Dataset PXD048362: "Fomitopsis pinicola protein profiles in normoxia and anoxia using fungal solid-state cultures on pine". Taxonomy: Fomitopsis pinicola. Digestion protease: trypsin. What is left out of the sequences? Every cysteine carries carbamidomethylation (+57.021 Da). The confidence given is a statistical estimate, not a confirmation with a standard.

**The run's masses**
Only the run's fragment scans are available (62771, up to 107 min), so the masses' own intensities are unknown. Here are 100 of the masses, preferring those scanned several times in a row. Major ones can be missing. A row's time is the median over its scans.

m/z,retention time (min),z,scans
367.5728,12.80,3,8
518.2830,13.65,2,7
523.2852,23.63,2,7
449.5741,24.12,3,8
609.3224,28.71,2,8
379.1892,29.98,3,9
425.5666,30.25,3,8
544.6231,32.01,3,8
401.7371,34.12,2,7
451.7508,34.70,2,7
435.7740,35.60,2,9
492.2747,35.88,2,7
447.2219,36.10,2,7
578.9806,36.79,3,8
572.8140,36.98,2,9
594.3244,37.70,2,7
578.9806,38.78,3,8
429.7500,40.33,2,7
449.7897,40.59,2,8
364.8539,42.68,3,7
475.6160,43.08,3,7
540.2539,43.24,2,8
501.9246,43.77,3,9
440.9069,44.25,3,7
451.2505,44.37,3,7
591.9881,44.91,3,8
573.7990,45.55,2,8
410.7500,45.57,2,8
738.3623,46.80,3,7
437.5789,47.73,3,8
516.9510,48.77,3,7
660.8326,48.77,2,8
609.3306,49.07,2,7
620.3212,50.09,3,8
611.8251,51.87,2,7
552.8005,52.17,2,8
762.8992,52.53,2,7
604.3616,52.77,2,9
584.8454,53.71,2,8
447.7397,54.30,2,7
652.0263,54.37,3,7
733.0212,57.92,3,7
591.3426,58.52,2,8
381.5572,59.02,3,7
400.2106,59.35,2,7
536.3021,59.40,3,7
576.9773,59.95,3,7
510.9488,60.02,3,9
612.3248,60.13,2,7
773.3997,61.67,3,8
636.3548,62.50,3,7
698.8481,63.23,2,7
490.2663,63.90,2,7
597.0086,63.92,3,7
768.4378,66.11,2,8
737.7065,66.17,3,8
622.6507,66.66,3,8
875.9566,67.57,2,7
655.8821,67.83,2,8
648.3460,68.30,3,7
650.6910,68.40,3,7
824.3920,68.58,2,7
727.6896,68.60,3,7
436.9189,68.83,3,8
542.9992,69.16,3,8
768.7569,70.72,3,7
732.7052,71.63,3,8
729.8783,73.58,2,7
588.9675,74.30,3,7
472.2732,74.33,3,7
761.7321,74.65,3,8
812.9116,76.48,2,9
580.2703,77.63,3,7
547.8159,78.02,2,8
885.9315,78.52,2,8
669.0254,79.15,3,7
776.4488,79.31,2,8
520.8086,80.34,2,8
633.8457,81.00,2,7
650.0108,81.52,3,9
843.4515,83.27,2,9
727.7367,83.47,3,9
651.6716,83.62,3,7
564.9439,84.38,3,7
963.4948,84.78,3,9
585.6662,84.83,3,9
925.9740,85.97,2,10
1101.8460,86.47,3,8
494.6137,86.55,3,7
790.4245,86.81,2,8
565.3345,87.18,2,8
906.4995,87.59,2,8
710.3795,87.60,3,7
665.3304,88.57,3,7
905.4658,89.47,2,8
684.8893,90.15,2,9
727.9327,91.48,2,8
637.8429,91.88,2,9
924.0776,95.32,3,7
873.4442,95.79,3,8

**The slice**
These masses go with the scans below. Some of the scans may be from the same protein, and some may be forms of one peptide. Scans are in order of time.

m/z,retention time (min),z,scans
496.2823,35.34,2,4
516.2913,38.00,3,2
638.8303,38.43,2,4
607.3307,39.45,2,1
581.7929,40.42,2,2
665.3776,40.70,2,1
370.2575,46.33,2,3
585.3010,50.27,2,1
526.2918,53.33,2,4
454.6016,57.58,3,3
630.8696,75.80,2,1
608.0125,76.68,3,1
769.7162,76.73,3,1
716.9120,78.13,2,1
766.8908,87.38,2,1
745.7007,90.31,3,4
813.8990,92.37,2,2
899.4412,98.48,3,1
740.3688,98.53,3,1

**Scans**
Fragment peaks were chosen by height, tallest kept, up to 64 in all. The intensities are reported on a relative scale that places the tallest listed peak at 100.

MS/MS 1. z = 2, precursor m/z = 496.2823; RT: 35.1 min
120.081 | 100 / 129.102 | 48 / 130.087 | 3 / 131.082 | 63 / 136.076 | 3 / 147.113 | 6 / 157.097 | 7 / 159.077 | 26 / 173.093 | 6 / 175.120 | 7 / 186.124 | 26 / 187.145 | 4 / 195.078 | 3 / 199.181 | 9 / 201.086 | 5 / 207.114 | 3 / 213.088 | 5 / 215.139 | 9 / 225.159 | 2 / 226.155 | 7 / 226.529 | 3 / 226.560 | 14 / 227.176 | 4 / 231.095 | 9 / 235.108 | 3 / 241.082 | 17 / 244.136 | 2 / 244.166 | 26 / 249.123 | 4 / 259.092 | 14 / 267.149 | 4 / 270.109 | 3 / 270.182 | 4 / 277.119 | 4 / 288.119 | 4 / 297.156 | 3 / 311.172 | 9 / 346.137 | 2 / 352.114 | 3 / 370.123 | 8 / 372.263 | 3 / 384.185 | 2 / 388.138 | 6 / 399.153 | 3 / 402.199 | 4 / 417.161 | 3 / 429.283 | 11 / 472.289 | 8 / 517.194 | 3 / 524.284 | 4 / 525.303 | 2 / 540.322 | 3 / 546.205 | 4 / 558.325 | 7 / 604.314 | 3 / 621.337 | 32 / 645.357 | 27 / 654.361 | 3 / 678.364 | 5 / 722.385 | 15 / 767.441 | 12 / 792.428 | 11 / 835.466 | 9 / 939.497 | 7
Putative peptide: GVITPSYVR
P(correct): 99%
Other possibilities: n/a
Matched peaks: a(2) 129.10 | immonium Y 136.08 | b(2) 157.10 | y(1) 175.12 | b(3) 270.18 | y(5) 2+ 311.17 | y(4) 524.28 | y(5)-NH3 604.31 | y(5) 621.34 | y(6) 722.39 | y(7) 835.47
Likely also present: SAEEEFFSEGKPK, 3+, precursor 495.57. Ions: y(1) 147.11 | b(2) 159.08 | y(2) 244.17 | b(3) 288.12 | y(3) 372.26 | b(4) 417.16 | y(4) 429.28 | b(5) 546.21 | y(5) 558.33 | y(6) 645.36 | y(7) 792.43 | y(8) 939.50

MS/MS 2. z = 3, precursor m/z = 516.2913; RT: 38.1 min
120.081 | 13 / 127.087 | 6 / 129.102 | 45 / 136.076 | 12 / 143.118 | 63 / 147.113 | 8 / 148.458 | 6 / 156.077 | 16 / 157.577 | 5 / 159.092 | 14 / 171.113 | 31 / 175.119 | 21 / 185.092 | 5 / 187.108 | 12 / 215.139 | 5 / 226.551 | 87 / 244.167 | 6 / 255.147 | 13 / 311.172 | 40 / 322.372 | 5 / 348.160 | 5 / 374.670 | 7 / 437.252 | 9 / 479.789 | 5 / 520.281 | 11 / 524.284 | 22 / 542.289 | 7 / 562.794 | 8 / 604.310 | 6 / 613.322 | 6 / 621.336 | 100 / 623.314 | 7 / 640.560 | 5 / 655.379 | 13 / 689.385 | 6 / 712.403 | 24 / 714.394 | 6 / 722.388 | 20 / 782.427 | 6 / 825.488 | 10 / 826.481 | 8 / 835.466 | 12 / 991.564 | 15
Relative to scan 1, this peptide measures about 555.30 Da heavier. Shared peaks include that scan's y(1), y(4), y(5), y(5) 2+, y(6) and y(7). Shifted by that mass: scan 1's b(2) to 712.40 (b(8) here), b(3) to 825.49 (b(9) here).
Putative peptide: GLAGEKGVITPSYVR
P(correct): 99%
Other possibilities: n/a
Matched peaks: immonium Y 136.08 | a(2) 143.12 | b(2) 171.11 | y(1) 175.12 | int. PS 185.09 | int. IT 215.14 | y(5) 2+ 311.17 | y(3) 437.25 | y(4) 524.28 | y(5)-NH3 604.31 | b(7) 613.32 | y(5) 621.34 | b(8) 712.40 | y(6) 722.39 | b(9) 825.49 | y(7) 835.47 | y(9) 991.56

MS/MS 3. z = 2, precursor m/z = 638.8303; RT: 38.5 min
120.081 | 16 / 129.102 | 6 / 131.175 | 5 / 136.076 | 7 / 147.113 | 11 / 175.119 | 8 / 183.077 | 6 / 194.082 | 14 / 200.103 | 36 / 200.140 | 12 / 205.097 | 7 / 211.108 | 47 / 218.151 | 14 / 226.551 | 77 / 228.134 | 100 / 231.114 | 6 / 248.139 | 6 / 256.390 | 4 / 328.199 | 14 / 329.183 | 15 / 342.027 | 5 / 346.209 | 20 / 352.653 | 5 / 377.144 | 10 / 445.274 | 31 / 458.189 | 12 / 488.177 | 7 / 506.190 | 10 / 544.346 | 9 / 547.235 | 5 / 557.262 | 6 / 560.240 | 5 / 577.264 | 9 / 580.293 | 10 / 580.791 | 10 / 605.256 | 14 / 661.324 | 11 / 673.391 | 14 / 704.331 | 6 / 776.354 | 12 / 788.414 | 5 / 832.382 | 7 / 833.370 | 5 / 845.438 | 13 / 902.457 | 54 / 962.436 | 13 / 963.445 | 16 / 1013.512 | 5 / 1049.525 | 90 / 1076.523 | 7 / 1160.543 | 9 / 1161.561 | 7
Putative peptide: VQFGGDEVVQAK
P(correct): 99%
Other possibilities: n/a
Matched peaks: immonium F 120.08 | y(1)-H2O 129.10 | y(1) 147.11 | int. QA 200.10 | a(2) 200.14 | int. FG 205.10 | b(2)-NH3 211.11 | y(2) 218.15 | b(2) 228.13 | y(3)-H2O 328.20 | y(3)-NH3 329.18 | y(3) 346.21 | int. FGGD 377.14 | y(4) 445.27 | y(5) 544.35 | y(11)-H2O 2+ 580.29 | y(11)-H2O 2+ M+1 580.79 | y(6) 673.39 | y(7) 788.41 | b(8) 832.38 | y(8) 845.44 | y(9) 902.46 | y(10) 1049.53

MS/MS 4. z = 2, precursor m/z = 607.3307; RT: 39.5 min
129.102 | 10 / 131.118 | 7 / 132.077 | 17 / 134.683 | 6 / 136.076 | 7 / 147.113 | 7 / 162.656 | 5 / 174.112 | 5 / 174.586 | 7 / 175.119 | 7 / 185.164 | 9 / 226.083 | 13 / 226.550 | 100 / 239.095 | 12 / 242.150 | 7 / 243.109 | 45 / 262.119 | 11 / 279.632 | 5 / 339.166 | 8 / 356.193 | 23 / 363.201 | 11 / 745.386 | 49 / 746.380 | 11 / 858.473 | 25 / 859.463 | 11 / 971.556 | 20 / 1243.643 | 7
Putative peptide: NQILPVADSTR
P(correct): 99%
Other possibilities: n/a
Matched peaks: y(1) 175.12 | b(2)-NH3 226.08 | int. QI 242.15 | b(2) 243.11 | b(3)-NH3 339.17 | b(3) 356.19 | y(3) 363.20 | y(7) 745.39 | y(8) 858.47 | y(9) 971.56

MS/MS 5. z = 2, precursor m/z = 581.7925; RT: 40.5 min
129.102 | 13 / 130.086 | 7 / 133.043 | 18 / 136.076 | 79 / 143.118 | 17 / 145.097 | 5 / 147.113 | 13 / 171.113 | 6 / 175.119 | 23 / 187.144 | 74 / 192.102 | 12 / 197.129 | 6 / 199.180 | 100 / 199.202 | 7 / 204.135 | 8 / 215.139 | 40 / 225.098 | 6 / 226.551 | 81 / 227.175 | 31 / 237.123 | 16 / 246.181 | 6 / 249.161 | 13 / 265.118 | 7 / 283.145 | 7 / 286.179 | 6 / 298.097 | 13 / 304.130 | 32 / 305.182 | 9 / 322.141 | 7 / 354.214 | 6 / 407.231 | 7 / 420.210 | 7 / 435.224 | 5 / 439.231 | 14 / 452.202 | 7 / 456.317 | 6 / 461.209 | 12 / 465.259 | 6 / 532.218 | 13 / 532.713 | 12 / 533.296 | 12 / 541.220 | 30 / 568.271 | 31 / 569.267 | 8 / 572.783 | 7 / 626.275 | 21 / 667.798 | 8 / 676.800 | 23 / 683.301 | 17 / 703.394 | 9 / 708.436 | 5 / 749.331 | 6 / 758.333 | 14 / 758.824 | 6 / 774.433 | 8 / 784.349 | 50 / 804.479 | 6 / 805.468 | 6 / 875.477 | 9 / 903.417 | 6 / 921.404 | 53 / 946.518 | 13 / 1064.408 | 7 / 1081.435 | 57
Putative peptide: QMEQLLDTGK
P(correct): 90%
Other possibilities: n/a
Matched peaks: y(1)-H2O 129.10 | y(1)-NH3 130.09 | y(1) 147.11 | y(2) 204.14 | y(3) 305.18 | y(4) 420.21 | y(5) 533.30 | precursor-H2O 2+ 572.78 | y(7) 774.43
Likely also present: ILYTGICHTDEYTR, 3+, precursor 581.28. Ions: y(1) 175.12 | b(2) 227.18 | y(3) 439.23 | y(4) 568.27 | y(5) 683.30 | y(6) 784.35 | y(7) 921.40 | y(8) 1081.44

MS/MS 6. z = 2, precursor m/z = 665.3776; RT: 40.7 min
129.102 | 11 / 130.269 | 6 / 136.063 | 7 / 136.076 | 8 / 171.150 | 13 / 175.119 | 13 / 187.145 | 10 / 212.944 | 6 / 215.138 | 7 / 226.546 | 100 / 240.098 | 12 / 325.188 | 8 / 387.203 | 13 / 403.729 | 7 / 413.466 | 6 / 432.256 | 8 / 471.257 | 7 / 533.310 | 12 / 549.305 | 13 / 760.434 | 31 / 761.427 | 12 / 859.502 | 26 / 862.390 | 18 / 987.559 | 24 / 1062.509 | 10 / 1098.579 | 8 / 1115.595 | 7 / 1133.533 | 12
Putative peptide: LTQQVNLTSAVR
P(correct): 99%
Other possibilities: n/a
Matched peaks: y(1) 175.12 | a(2) 187.15 | b(2) 215.14 | b(3)-H2O 325.19 | y(4) 432.26 | b(4) 471.26 | y(5) 533.31 | y(10)-H2O 2+ 549.31 | y(7) 760.43 | y(8) 859.50 | y(9) 987.56 | y(10)-NH3 1098.58

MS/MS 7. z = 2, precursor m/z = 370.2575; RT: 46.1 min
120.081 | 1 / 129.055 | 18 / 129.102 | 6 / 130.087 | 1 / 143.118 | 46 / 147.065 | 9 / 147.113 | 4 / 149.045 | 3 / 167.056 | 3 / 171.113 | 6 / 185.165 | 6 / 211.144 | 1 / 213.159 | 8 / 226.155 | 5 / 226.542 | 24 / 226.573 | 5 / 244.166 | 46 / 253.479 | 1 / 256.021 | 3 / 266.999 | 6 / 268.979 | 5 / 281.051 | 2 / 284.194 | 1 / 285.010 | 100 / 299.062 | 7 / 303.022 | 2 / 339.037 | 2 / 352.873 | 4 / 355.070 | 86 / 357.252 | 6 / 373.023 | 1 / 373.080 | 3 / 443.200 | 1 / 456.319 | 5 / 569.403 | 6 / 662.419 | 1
Putative peptide: GIIVIPK
P(correct): 95%
Other possibilities: n/a
Matched peaks: y(1)-H2O 129.10 | y(1)-NH3 130.09 | a(2) 143.12 | y(1) 147.11 | b(2) 171.11 | y(2)-H2O 226.16 | y(2) 244.17 | b(3) 284.19 | y(3) 357.25 | y(4) 456.32 | y(5) 569.40

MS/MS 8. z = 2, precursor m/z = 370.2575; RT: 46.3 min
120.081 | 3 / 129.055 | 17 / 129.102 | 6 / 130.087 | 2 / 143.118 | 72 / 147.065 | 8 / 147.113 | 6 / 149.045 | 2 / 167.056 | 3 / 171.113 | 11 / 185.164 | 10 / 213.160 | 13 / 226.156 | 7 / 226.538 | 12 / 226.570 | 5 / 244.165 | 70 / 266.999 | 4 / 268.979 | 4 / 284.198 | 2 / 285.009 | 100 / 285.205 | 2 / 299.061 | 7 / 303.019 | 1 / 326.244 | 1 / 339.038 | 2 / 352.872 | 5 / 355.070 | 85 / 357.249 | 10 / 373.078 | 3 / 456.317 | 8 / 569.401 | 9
Same precursor as scan 7 and at about the same time. The peaks in common include that scan's b(2), b(3), y(1), y(2), y(3), y(4) and y(5).
Putative peptide: GIIVIPK
P(correct): 95%
Other possibilities: n/a
Matched peaks: y(1)-H2O 129.10 | y(1)-NH3 130.09 | a(2) 143.12 | y(1) 147.11 | b(2) 171.11 | y(2)-H2O 226.16 | y(2) 244.17 | b(3) 284.20 | y(5) 2+ 285.21 | int. IIV 326.24 | y(3) 357.25 | y(4) 456.32 | y(5) 569.40

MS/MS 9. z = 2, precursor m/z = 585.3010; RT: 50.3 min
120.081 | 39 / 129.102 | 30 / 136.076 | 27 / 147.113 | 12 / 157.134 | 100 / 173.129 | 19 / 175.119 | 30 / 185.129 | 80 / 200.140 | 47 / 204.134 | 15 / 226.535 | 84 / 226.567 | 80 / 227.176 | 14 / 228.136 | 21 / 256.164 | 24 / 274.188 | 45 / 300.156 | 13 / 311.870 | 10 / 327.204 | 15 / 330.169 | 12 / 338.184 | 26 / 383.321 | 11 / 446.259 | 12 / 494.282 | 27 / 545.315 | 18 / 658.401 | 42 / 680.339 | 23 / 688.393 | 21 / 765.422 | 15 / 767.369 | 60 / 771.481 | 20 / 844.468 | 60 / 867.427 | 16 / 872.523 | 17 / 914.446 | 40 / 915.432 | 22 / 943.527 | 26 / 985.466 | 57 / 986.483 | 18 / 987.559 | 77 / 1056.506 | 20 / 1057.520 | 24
Putative peptide: IAAFSYAGDVR
P(correct): 99%
Other possibilities: n/a
Matched peaks: immonium F 120.08 | immonium Y 136.08 | a(2) 157.13 | y(1) 175.12 | b(2) 185.13 | b(3) 256.16 | y(2) 274.19 | y(6) 680.34 | y(7) 767.37 | y(8) 914.45 | y(9) 985.47 | y(10) 1056.51

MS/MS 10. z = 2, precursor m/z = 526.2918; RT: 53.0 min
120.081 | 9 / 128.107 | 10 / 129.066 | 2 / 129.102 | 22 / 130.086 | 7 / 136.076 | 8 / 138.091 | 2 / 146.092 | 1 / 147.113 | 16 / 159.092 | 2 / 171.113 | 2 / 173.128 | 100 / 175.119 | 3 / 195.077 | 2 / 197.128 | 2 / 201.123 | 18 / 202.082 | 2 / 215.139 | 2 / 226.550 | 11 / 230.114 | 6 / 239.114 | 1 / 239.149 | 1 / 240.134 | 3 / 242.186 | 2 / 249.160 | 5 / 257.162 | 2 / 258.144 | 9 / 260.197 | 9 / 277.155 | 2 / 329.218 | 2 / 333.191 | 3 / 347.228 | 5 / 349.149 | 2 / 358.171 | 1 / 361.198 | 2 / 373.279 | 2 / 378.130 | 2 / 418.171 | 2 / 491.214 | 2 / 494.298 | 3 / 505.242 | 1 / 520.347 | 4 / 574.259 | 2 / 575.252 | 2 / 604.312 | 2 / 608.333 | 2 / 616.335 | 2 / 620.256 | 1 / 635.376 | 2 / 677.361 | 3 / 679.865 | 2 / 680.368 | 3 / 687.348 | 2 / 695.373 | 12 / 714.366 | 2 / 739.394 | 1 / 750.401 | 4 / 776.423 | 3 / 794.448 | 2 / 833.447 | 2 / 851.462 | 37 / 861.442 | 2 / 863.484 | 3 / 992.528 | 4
Putative peptide: SIGVSNFSIK
P(correct): 99%
Other possibilities: n/a
Matched peaks: immonium F 120.08 | y(1)-H2O 129.10 | y(1)-NH3 130.09 | y(1) 147.11 | int. IG 171.11 | a(2) 173.13 | b(2) 201.12 | int. SN 202.08 | b(3)-H2O 240.13 | y(2)-H2O 242.19 | b(3) 258.14 | y(2) 260.20 | y(3)-H2O 329.22 | y(3) 347.23 | int. SNF 349.15 | int. GVSN 358.17 | y(4) 494.30 | y(6)-H2O 677.36 | b(7)-H2O 687.35 | y(6) 695.37 | y(7)-H2O 776.42 | y(8)-H2O 833.45 | y(8) 851.46

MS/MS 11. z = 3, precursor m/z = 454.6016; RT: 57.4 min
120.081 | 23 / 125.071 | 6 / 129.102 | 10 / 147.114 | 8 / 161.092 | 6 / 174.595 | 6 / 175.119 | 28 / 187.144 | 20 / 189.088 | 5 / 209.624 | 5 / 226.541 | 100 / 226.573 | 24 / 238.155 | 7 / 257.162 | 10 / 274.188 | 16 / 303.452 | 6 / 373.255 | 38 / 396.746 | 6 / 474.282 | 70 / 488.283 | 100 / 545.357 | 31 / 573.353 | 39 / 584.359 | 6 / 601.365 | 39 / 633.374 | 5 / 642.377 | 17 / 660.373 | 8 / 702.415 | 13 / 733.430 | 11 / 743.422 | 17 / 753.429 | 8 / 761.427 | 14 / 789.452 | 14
Putative peptide: RIFGVSTLDVVR
P(correct): 99%
Other possibilities: n/a
Matched peaks: immonium F 120.08 | int. ST-CO 161.09 | y(1) 175.12 | int. ST 189.09 | y(2)-NH3 257.16 | y(2) 274.19 | y(3) 373.26 | b(4) 474.28 | y(4) 488.28 | a(5) 545.36 | b(5) 573.35 | y(5) 601.37 | b(6)-H2O 642.38 | b(6) 660.37 | y(6) 702.42 | b(7)-H2O 743.42 | b(7) 761.43 | y(7) 789.45

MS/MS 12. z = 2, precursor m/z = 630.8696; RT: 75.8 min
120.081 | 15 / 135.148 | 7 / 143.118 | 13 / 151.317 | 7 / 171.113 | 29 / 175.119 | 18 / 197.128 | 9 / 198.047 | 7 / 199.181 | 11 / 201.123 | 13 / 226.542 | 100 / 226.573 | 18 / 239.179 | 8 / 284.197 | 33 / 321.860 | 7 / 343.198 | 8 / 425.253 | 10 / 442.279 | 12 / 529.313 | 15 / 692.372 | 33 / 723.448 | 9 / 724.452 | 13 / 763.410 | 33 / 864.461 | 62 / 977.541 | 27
Putative peptide: GILITAYSPLGR
P(correct): 50%
Other possibilities: GILLTAYSPLGR (50%)
These differ only by I and L, which have the same mass.
Matched peaks, taking the likeliest candidate: a(2) 143.12 | b(2) 171.11 | y(1) 175.12 | b(3) 284.20 | y(4)-NH3 425.25 | y(4) 442.28 | y(5) 529.31 | y(6) 692.37 | y(7) 763.41 | y(8) 864.46 | y(9) 977.54

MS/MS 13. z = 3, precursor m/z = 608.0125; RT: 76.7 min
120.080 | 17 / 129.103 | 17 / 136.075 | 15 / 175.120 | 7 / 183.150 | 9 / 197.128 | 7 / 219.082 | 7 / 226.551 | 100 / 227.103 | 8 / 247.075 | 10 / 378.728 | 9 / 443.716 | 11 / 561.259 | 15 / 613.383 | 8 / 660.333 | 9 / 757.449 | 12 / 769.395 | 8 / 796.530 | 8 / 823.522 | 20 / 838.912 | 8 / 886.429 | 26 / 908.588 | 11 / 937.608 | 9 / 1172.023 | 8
Putative peptide: VRPFLPILPEVSSPDR
P(correct): 90%
Other possibilities: n/a
Matched peaks: b(2)-NH3 2+ 120.08 | y(1) 175.12 | y(8) 2+ 443.72 | y(5) 561.26 | b(5) 613.38 | y(6) 660.33 | b(7) 823.52 | y(8) 886.43

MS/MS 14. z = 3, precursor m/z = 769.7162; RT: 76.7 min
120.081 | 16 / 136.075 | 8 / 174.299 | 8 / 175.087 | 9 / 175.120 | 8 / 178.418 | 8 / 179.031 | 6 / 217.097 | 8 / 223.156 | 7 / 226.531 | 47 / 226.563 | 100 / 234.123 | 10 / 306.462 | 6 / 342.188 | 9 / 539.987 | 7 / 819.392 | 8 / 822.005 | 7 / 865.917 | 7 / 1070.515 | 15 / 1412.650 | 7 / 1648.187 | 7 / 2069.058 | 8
Putative peptide: unidentified

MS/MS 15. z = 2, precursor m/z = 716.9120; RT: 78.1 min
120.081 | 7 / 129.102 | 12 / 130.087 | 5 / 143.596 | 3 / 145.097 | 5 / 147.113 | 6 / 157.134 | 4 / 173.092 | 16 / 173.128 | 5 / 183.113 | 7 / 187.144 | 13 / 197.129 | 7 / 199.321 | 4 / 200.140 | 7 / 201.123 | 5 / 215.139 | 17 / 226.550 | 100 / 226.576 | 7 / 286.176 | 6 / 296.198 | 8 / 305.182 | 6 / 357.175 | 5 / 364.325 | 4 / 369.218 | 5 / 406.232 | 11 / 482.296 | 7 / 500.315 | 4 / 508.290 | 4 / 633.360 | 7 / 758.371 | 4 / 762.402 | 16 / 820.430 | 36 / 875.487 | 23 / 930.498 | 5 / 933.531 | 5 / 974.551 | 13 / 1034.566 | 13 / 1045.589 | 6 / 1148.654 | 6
Putative peptide: TALLTLPATFTQR
P(correct): 90%
Other possibilities: n/a
Matched peaks: immonium F 120.08 | a(2) 145.10 | b(2) 173.09 | b(3) 286.18 | b(5)-H2O 482.30 | b(5) 500.32 | y(7) 820.43 | y(8) 933.53 | y(9) 1034.57

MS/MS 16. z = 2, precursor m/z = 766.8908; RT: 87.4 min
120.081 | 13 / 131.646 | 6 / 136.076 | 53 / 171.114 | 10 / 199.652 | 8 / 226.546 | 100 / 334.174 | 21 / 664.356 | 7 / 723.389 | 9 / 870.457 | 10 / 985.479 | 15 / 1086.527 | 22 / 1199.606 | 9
Putative peptide: VAYLTDFVNFTSR
P(correct): 99%
Other possibilities: n/a
Matched peaks: immonium F 120.08 | immonium Y 136.08 | b(2) 171.11 | b(3) 334.17 | y(6) 723.39 | y(7) 870.46 | y(8) 985.48 | y(9) 1086.53 | y(10) 1199.61

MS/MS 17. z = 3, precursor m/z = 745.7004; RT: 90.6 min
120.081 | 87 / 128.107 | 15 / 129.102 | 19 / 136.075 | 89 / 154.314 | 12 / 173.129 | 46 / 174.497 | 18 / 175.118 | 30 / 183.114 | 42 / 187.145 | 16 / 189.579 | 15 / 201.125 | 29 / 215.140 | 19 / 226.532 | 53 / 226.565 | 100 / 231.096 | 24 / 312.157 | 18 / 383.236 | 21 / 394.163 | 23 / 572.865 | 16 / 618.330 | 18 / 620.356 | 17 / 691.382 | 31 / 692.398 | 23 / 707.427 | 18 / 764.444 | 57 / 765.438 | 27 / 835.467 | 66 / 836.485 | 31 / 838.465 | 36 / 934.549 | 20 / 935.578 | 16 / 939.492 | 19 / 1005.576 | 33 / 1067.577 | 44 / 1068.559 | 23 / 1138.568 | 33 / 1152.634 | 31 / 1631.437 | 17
Putative peptide: AGAGSATLSM[Oxidation]AYAGATFANALFR
P(correct): 90%
Other possibilities: n/a
Matched peaks: immonium F 120.08 | immonium Y 136.08 | y(1) 175.12 | y(5) 620.36 | y(6) 691.38 | y(7) 838.47 | y(8) 939.49 | y(10) 1067.58

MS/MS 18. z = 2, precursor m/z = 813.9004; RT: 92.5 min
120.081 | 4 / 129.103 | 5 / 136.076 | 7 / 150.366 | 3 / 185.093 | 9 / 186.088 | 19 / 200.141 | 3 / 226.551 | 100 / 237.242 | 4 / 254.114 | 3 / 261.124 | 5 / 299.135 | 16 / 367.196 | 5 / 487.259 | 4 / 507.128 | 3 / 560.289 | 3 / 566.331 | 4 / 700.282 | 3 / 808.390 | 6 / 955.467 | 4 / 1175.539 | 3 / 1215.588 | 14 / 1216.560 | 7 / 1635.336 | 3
Putative peptide: [Acetyl]-AANIPYFTFNNGQK
P(correct): 90%
Other possibilities: n/a
Matched peaks: immonium F 120.08 | y(1)-H2O 129.10 | immonium Y 136.08 | b(2) 185.09 | b(3) 299.14 | y(5) 560.29 | y(7) 808.39 | y(8) 955.47 | y(10) 1215.59

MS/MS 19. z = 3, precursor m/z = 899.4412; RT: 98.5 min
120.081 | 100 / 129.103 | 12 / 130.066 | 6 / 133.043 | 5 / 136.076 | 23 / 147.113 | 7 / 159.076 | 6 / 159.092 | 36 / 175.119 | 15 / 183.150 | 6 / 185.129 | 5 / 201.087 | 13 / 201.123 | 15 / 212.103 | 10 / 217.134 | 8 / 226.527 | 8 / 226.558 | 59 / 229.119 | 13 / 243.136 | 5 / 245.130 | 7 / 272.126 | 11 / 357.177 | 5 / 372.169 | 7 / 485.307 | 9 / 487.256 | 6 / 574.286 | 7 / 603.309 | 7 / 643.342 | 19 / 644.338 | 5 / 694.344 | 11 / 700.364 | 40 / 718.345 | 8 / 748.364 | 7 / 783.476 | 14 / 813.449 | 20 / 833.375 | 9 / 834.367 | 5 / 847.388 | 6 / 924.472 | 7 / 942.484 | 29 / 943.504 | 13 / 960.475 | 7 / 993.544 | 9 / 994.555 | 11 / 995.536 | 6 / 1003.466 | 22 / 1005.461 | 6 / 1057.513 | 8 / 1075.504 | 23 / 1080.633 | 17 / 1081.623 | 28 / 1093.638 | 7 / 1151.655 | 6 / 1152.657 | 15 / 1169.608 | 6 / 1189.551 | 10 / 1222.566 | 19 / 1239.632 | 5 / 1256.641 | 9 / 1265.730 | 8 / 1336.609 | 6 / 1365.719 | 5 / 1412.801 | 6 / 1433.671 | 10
Putative peptide: SPLFESEGIDFFASNIELGPNGVEK
P(correct): 98%
Other possibilities: n/a
Matched peaks: immonium F 120.08 | y(1)-H2O 129.10 | y(2)-NH3 2+ 130.07 | y(1) 147.11 | int. NIE 357.18 | int. PLFE 487.26 | b(5) 574.29 | y(6) 643.34 | y(7) 700.36 | y(8) 813.45 | b(8) 847.39 | y(9)-H2O 924.47 | y(9) 942.48 | b(9) 960.48 | b(10) 1075.50 | y(11) 1169.61 | b(11) 1222.57 | y(12)-NH3 1239.63 | y(12) 1256.64

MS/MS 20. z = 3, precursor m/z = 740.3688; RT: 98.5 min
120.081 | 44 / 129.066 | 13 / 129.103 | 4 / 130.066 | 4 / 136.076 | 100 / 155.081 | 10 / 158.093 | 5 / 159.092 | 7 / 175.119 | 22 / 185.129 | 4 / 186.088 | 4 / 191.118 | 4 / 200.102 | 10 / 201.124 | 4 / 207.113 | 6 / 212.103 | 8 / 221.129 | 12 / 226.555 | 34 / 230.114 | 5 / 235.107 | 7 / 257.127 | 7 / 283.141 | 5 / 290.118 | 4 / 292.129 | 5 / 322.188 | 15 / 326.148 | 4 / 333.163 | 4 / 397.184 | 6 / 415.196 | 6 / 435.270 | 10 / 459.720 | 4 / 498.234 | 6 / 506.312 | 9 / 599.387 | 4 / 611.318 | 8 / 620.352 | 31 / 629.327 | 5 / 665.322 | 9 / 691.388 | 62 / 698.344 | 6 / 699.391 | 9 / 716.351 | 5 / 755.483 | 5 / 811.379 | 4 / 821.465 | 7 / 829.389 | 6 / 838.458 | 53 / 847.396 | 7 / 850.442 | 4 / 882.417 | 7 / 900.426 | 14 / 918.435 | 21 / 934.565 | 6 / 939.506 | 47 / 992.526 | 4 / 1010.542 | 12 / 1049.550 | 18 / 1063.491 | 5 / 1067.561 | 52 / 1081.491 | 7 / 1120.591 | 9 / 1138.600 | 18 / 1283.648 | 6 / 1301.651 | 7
Against scan 17, this peptide measures about 15.99 Da lighter. Recurring here: that scan's y(1), y(5), y(6), y(7), y(8) and y(10).
Putative peptide: AGAGSATLSMAYAGATFANALFR
P(correct): 99%
Other possibilities: n/a
Matched peaks: immonium F 120.08 | b(2) 129.07 | immonium Y 136.08 | y(1)-NH3 158.09 | y(1) 175.12 | int. AL 185.13 | int. AN 186.09 | b(3) 200.10 | int. LS 201.12 | int. AY-CO 207.11 | int. GAT-H2O 212.10 | int. GAT 230.11 | int. AY 235.11 | b(4) 257.13 | int. SMA 290.12 | int. YAG 292.13 | y(2) 322.19 | b(5)-H2O 326.15 | b(6)-H2O 397.18 | b(6) 415.20 | y(3) 435.27 | b(7)-H2O 498.23 | y(4) 506.31 | b(8)-H2O 611.32 | y(5) 620.35 | b(8) 629.33 | y(6) 691.39 | b(9)-H2O 698.34 | b(9) 716.35 | b(10)-H2O 829.39 | y(7) 838.46 | b(10) 847.40 | b(11)-H2O 900.43 | b(11) 918.44 | y(8) 939.51 | y(9)-H2O 992.53 | y(9) 1010.54 | y(10)-H2O 1049.55 | b(12)-H2O 1063.49 | y(10) 1067.56 | b(12) 1081.49 | y(11)-H2O 1120.59 | y(11) 1138.60 | y(12)-H2O 1283.65 | y(12) 1301.65

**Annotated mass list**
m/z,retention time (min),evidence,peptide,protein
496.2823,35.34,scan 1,GVITPSYVR,malate dehydrogenase (S8DUW8)
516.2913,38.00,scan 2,GLAGEKGVITPSYVR,malate dehydrogenase (S8DUW8)
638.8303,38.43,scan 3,VQFGGDEVVQAK,malate dehydrogenase (S8DUW8)
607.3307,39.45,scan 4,NQILPVADSTR,"Phosphatidate cytidylyltransferase, mitochondrial (S8FW20)"
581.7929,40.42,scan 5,QMEQLLDTGK,NADP-dependent oxidoreductase domain-containing protein (S8FK81)
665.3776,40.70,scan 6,LTQQVNLTSAVR,"Phosphatidate cytidylyltransferase, mitochondrial (S8FW20)"
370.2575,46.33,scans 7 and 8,GIIVIPK,NADP-dependent oxidoreductase domain-containing protein (S8FK81)
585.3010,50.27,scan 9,IAAFSYAGDVR,"Phosphatidate cytidylyltransferase, mitochondrial (S8FW20)"
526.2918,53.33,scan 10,SIGVSNFSIK,NADP-dependent oxidoreductase domain-containing protein (S8FK81)
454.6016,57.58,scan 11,RIFGVSTLDVVR,malate dehydrogenase (S8DUW8)
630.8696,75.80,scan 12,GILITAYSPLGR (I or L uncertain),NADP-dependent oxidoreductase domain-containing protein (S8FK81)
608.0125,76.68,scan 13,VRPFLPILPEVSSPDR,Translocon Sec61/SecY plug domain-containing protein (S8FVH0)
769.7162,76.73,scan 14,unlabelled,-
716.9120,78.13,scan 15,TALLTLPATFTQR,"Phosphatidate cytidylyltransferase, mitochondrial (S8FW20)"
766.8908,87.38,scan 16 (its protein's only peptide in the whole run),VAYLTDFVNFTSR,Globin-sensor domain-containing protein (S8FQR0) (rests on one peptide)
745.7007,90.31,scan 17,AGAGSATLSM[Oxidation]AYAGATFANALFR,malate dehydrogenase (S8DUW8)
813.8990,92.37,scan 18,[Acetyl]-AANIPYFTFNNGQK,NADP-dependent oxidoreductase domain-containing protein (S8FK81)
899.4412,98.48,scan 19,SPLFESEGIDFFASNIELGPNGVEK,malate dehydrogenase (S8DUW8)
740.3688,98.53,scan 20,AGAGSATLSMAYAGATFANALFR,malate dehydrogenase (S8DUW8)

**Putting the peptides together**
- Scans 1, 2, 3, 11, 17, 19 and 20: 6 peptides of malate dehydrogenase (FOMPIDRAFT_1152597, S8DUW8, Fomitopsis schrenkii). These scans cover residues 163-174 and 228-302 of its 336 residues.
- Scans 4, 6, 9 and 15: 4 peptides of Phosphatidate cytidylyltransferase, mitochondrial (FOMPIDRAFT_148453, S8FW20, Fomitopsis schrenkii). These scans cover residues 50-60, 187-211 and 217-227 of its 380 residues.
- Scans 5, 7, 8, 10, 12 and 18: 5 peptides of NADP-dependent oxidoreductase domain-containing protein (FOMPIDRAFT_1126072, S8FK81, Fomitopsis schrenkii). These scans cover residues 2-15, 143-152, 155-164, 201-212 and 251-257 of its 329 residues.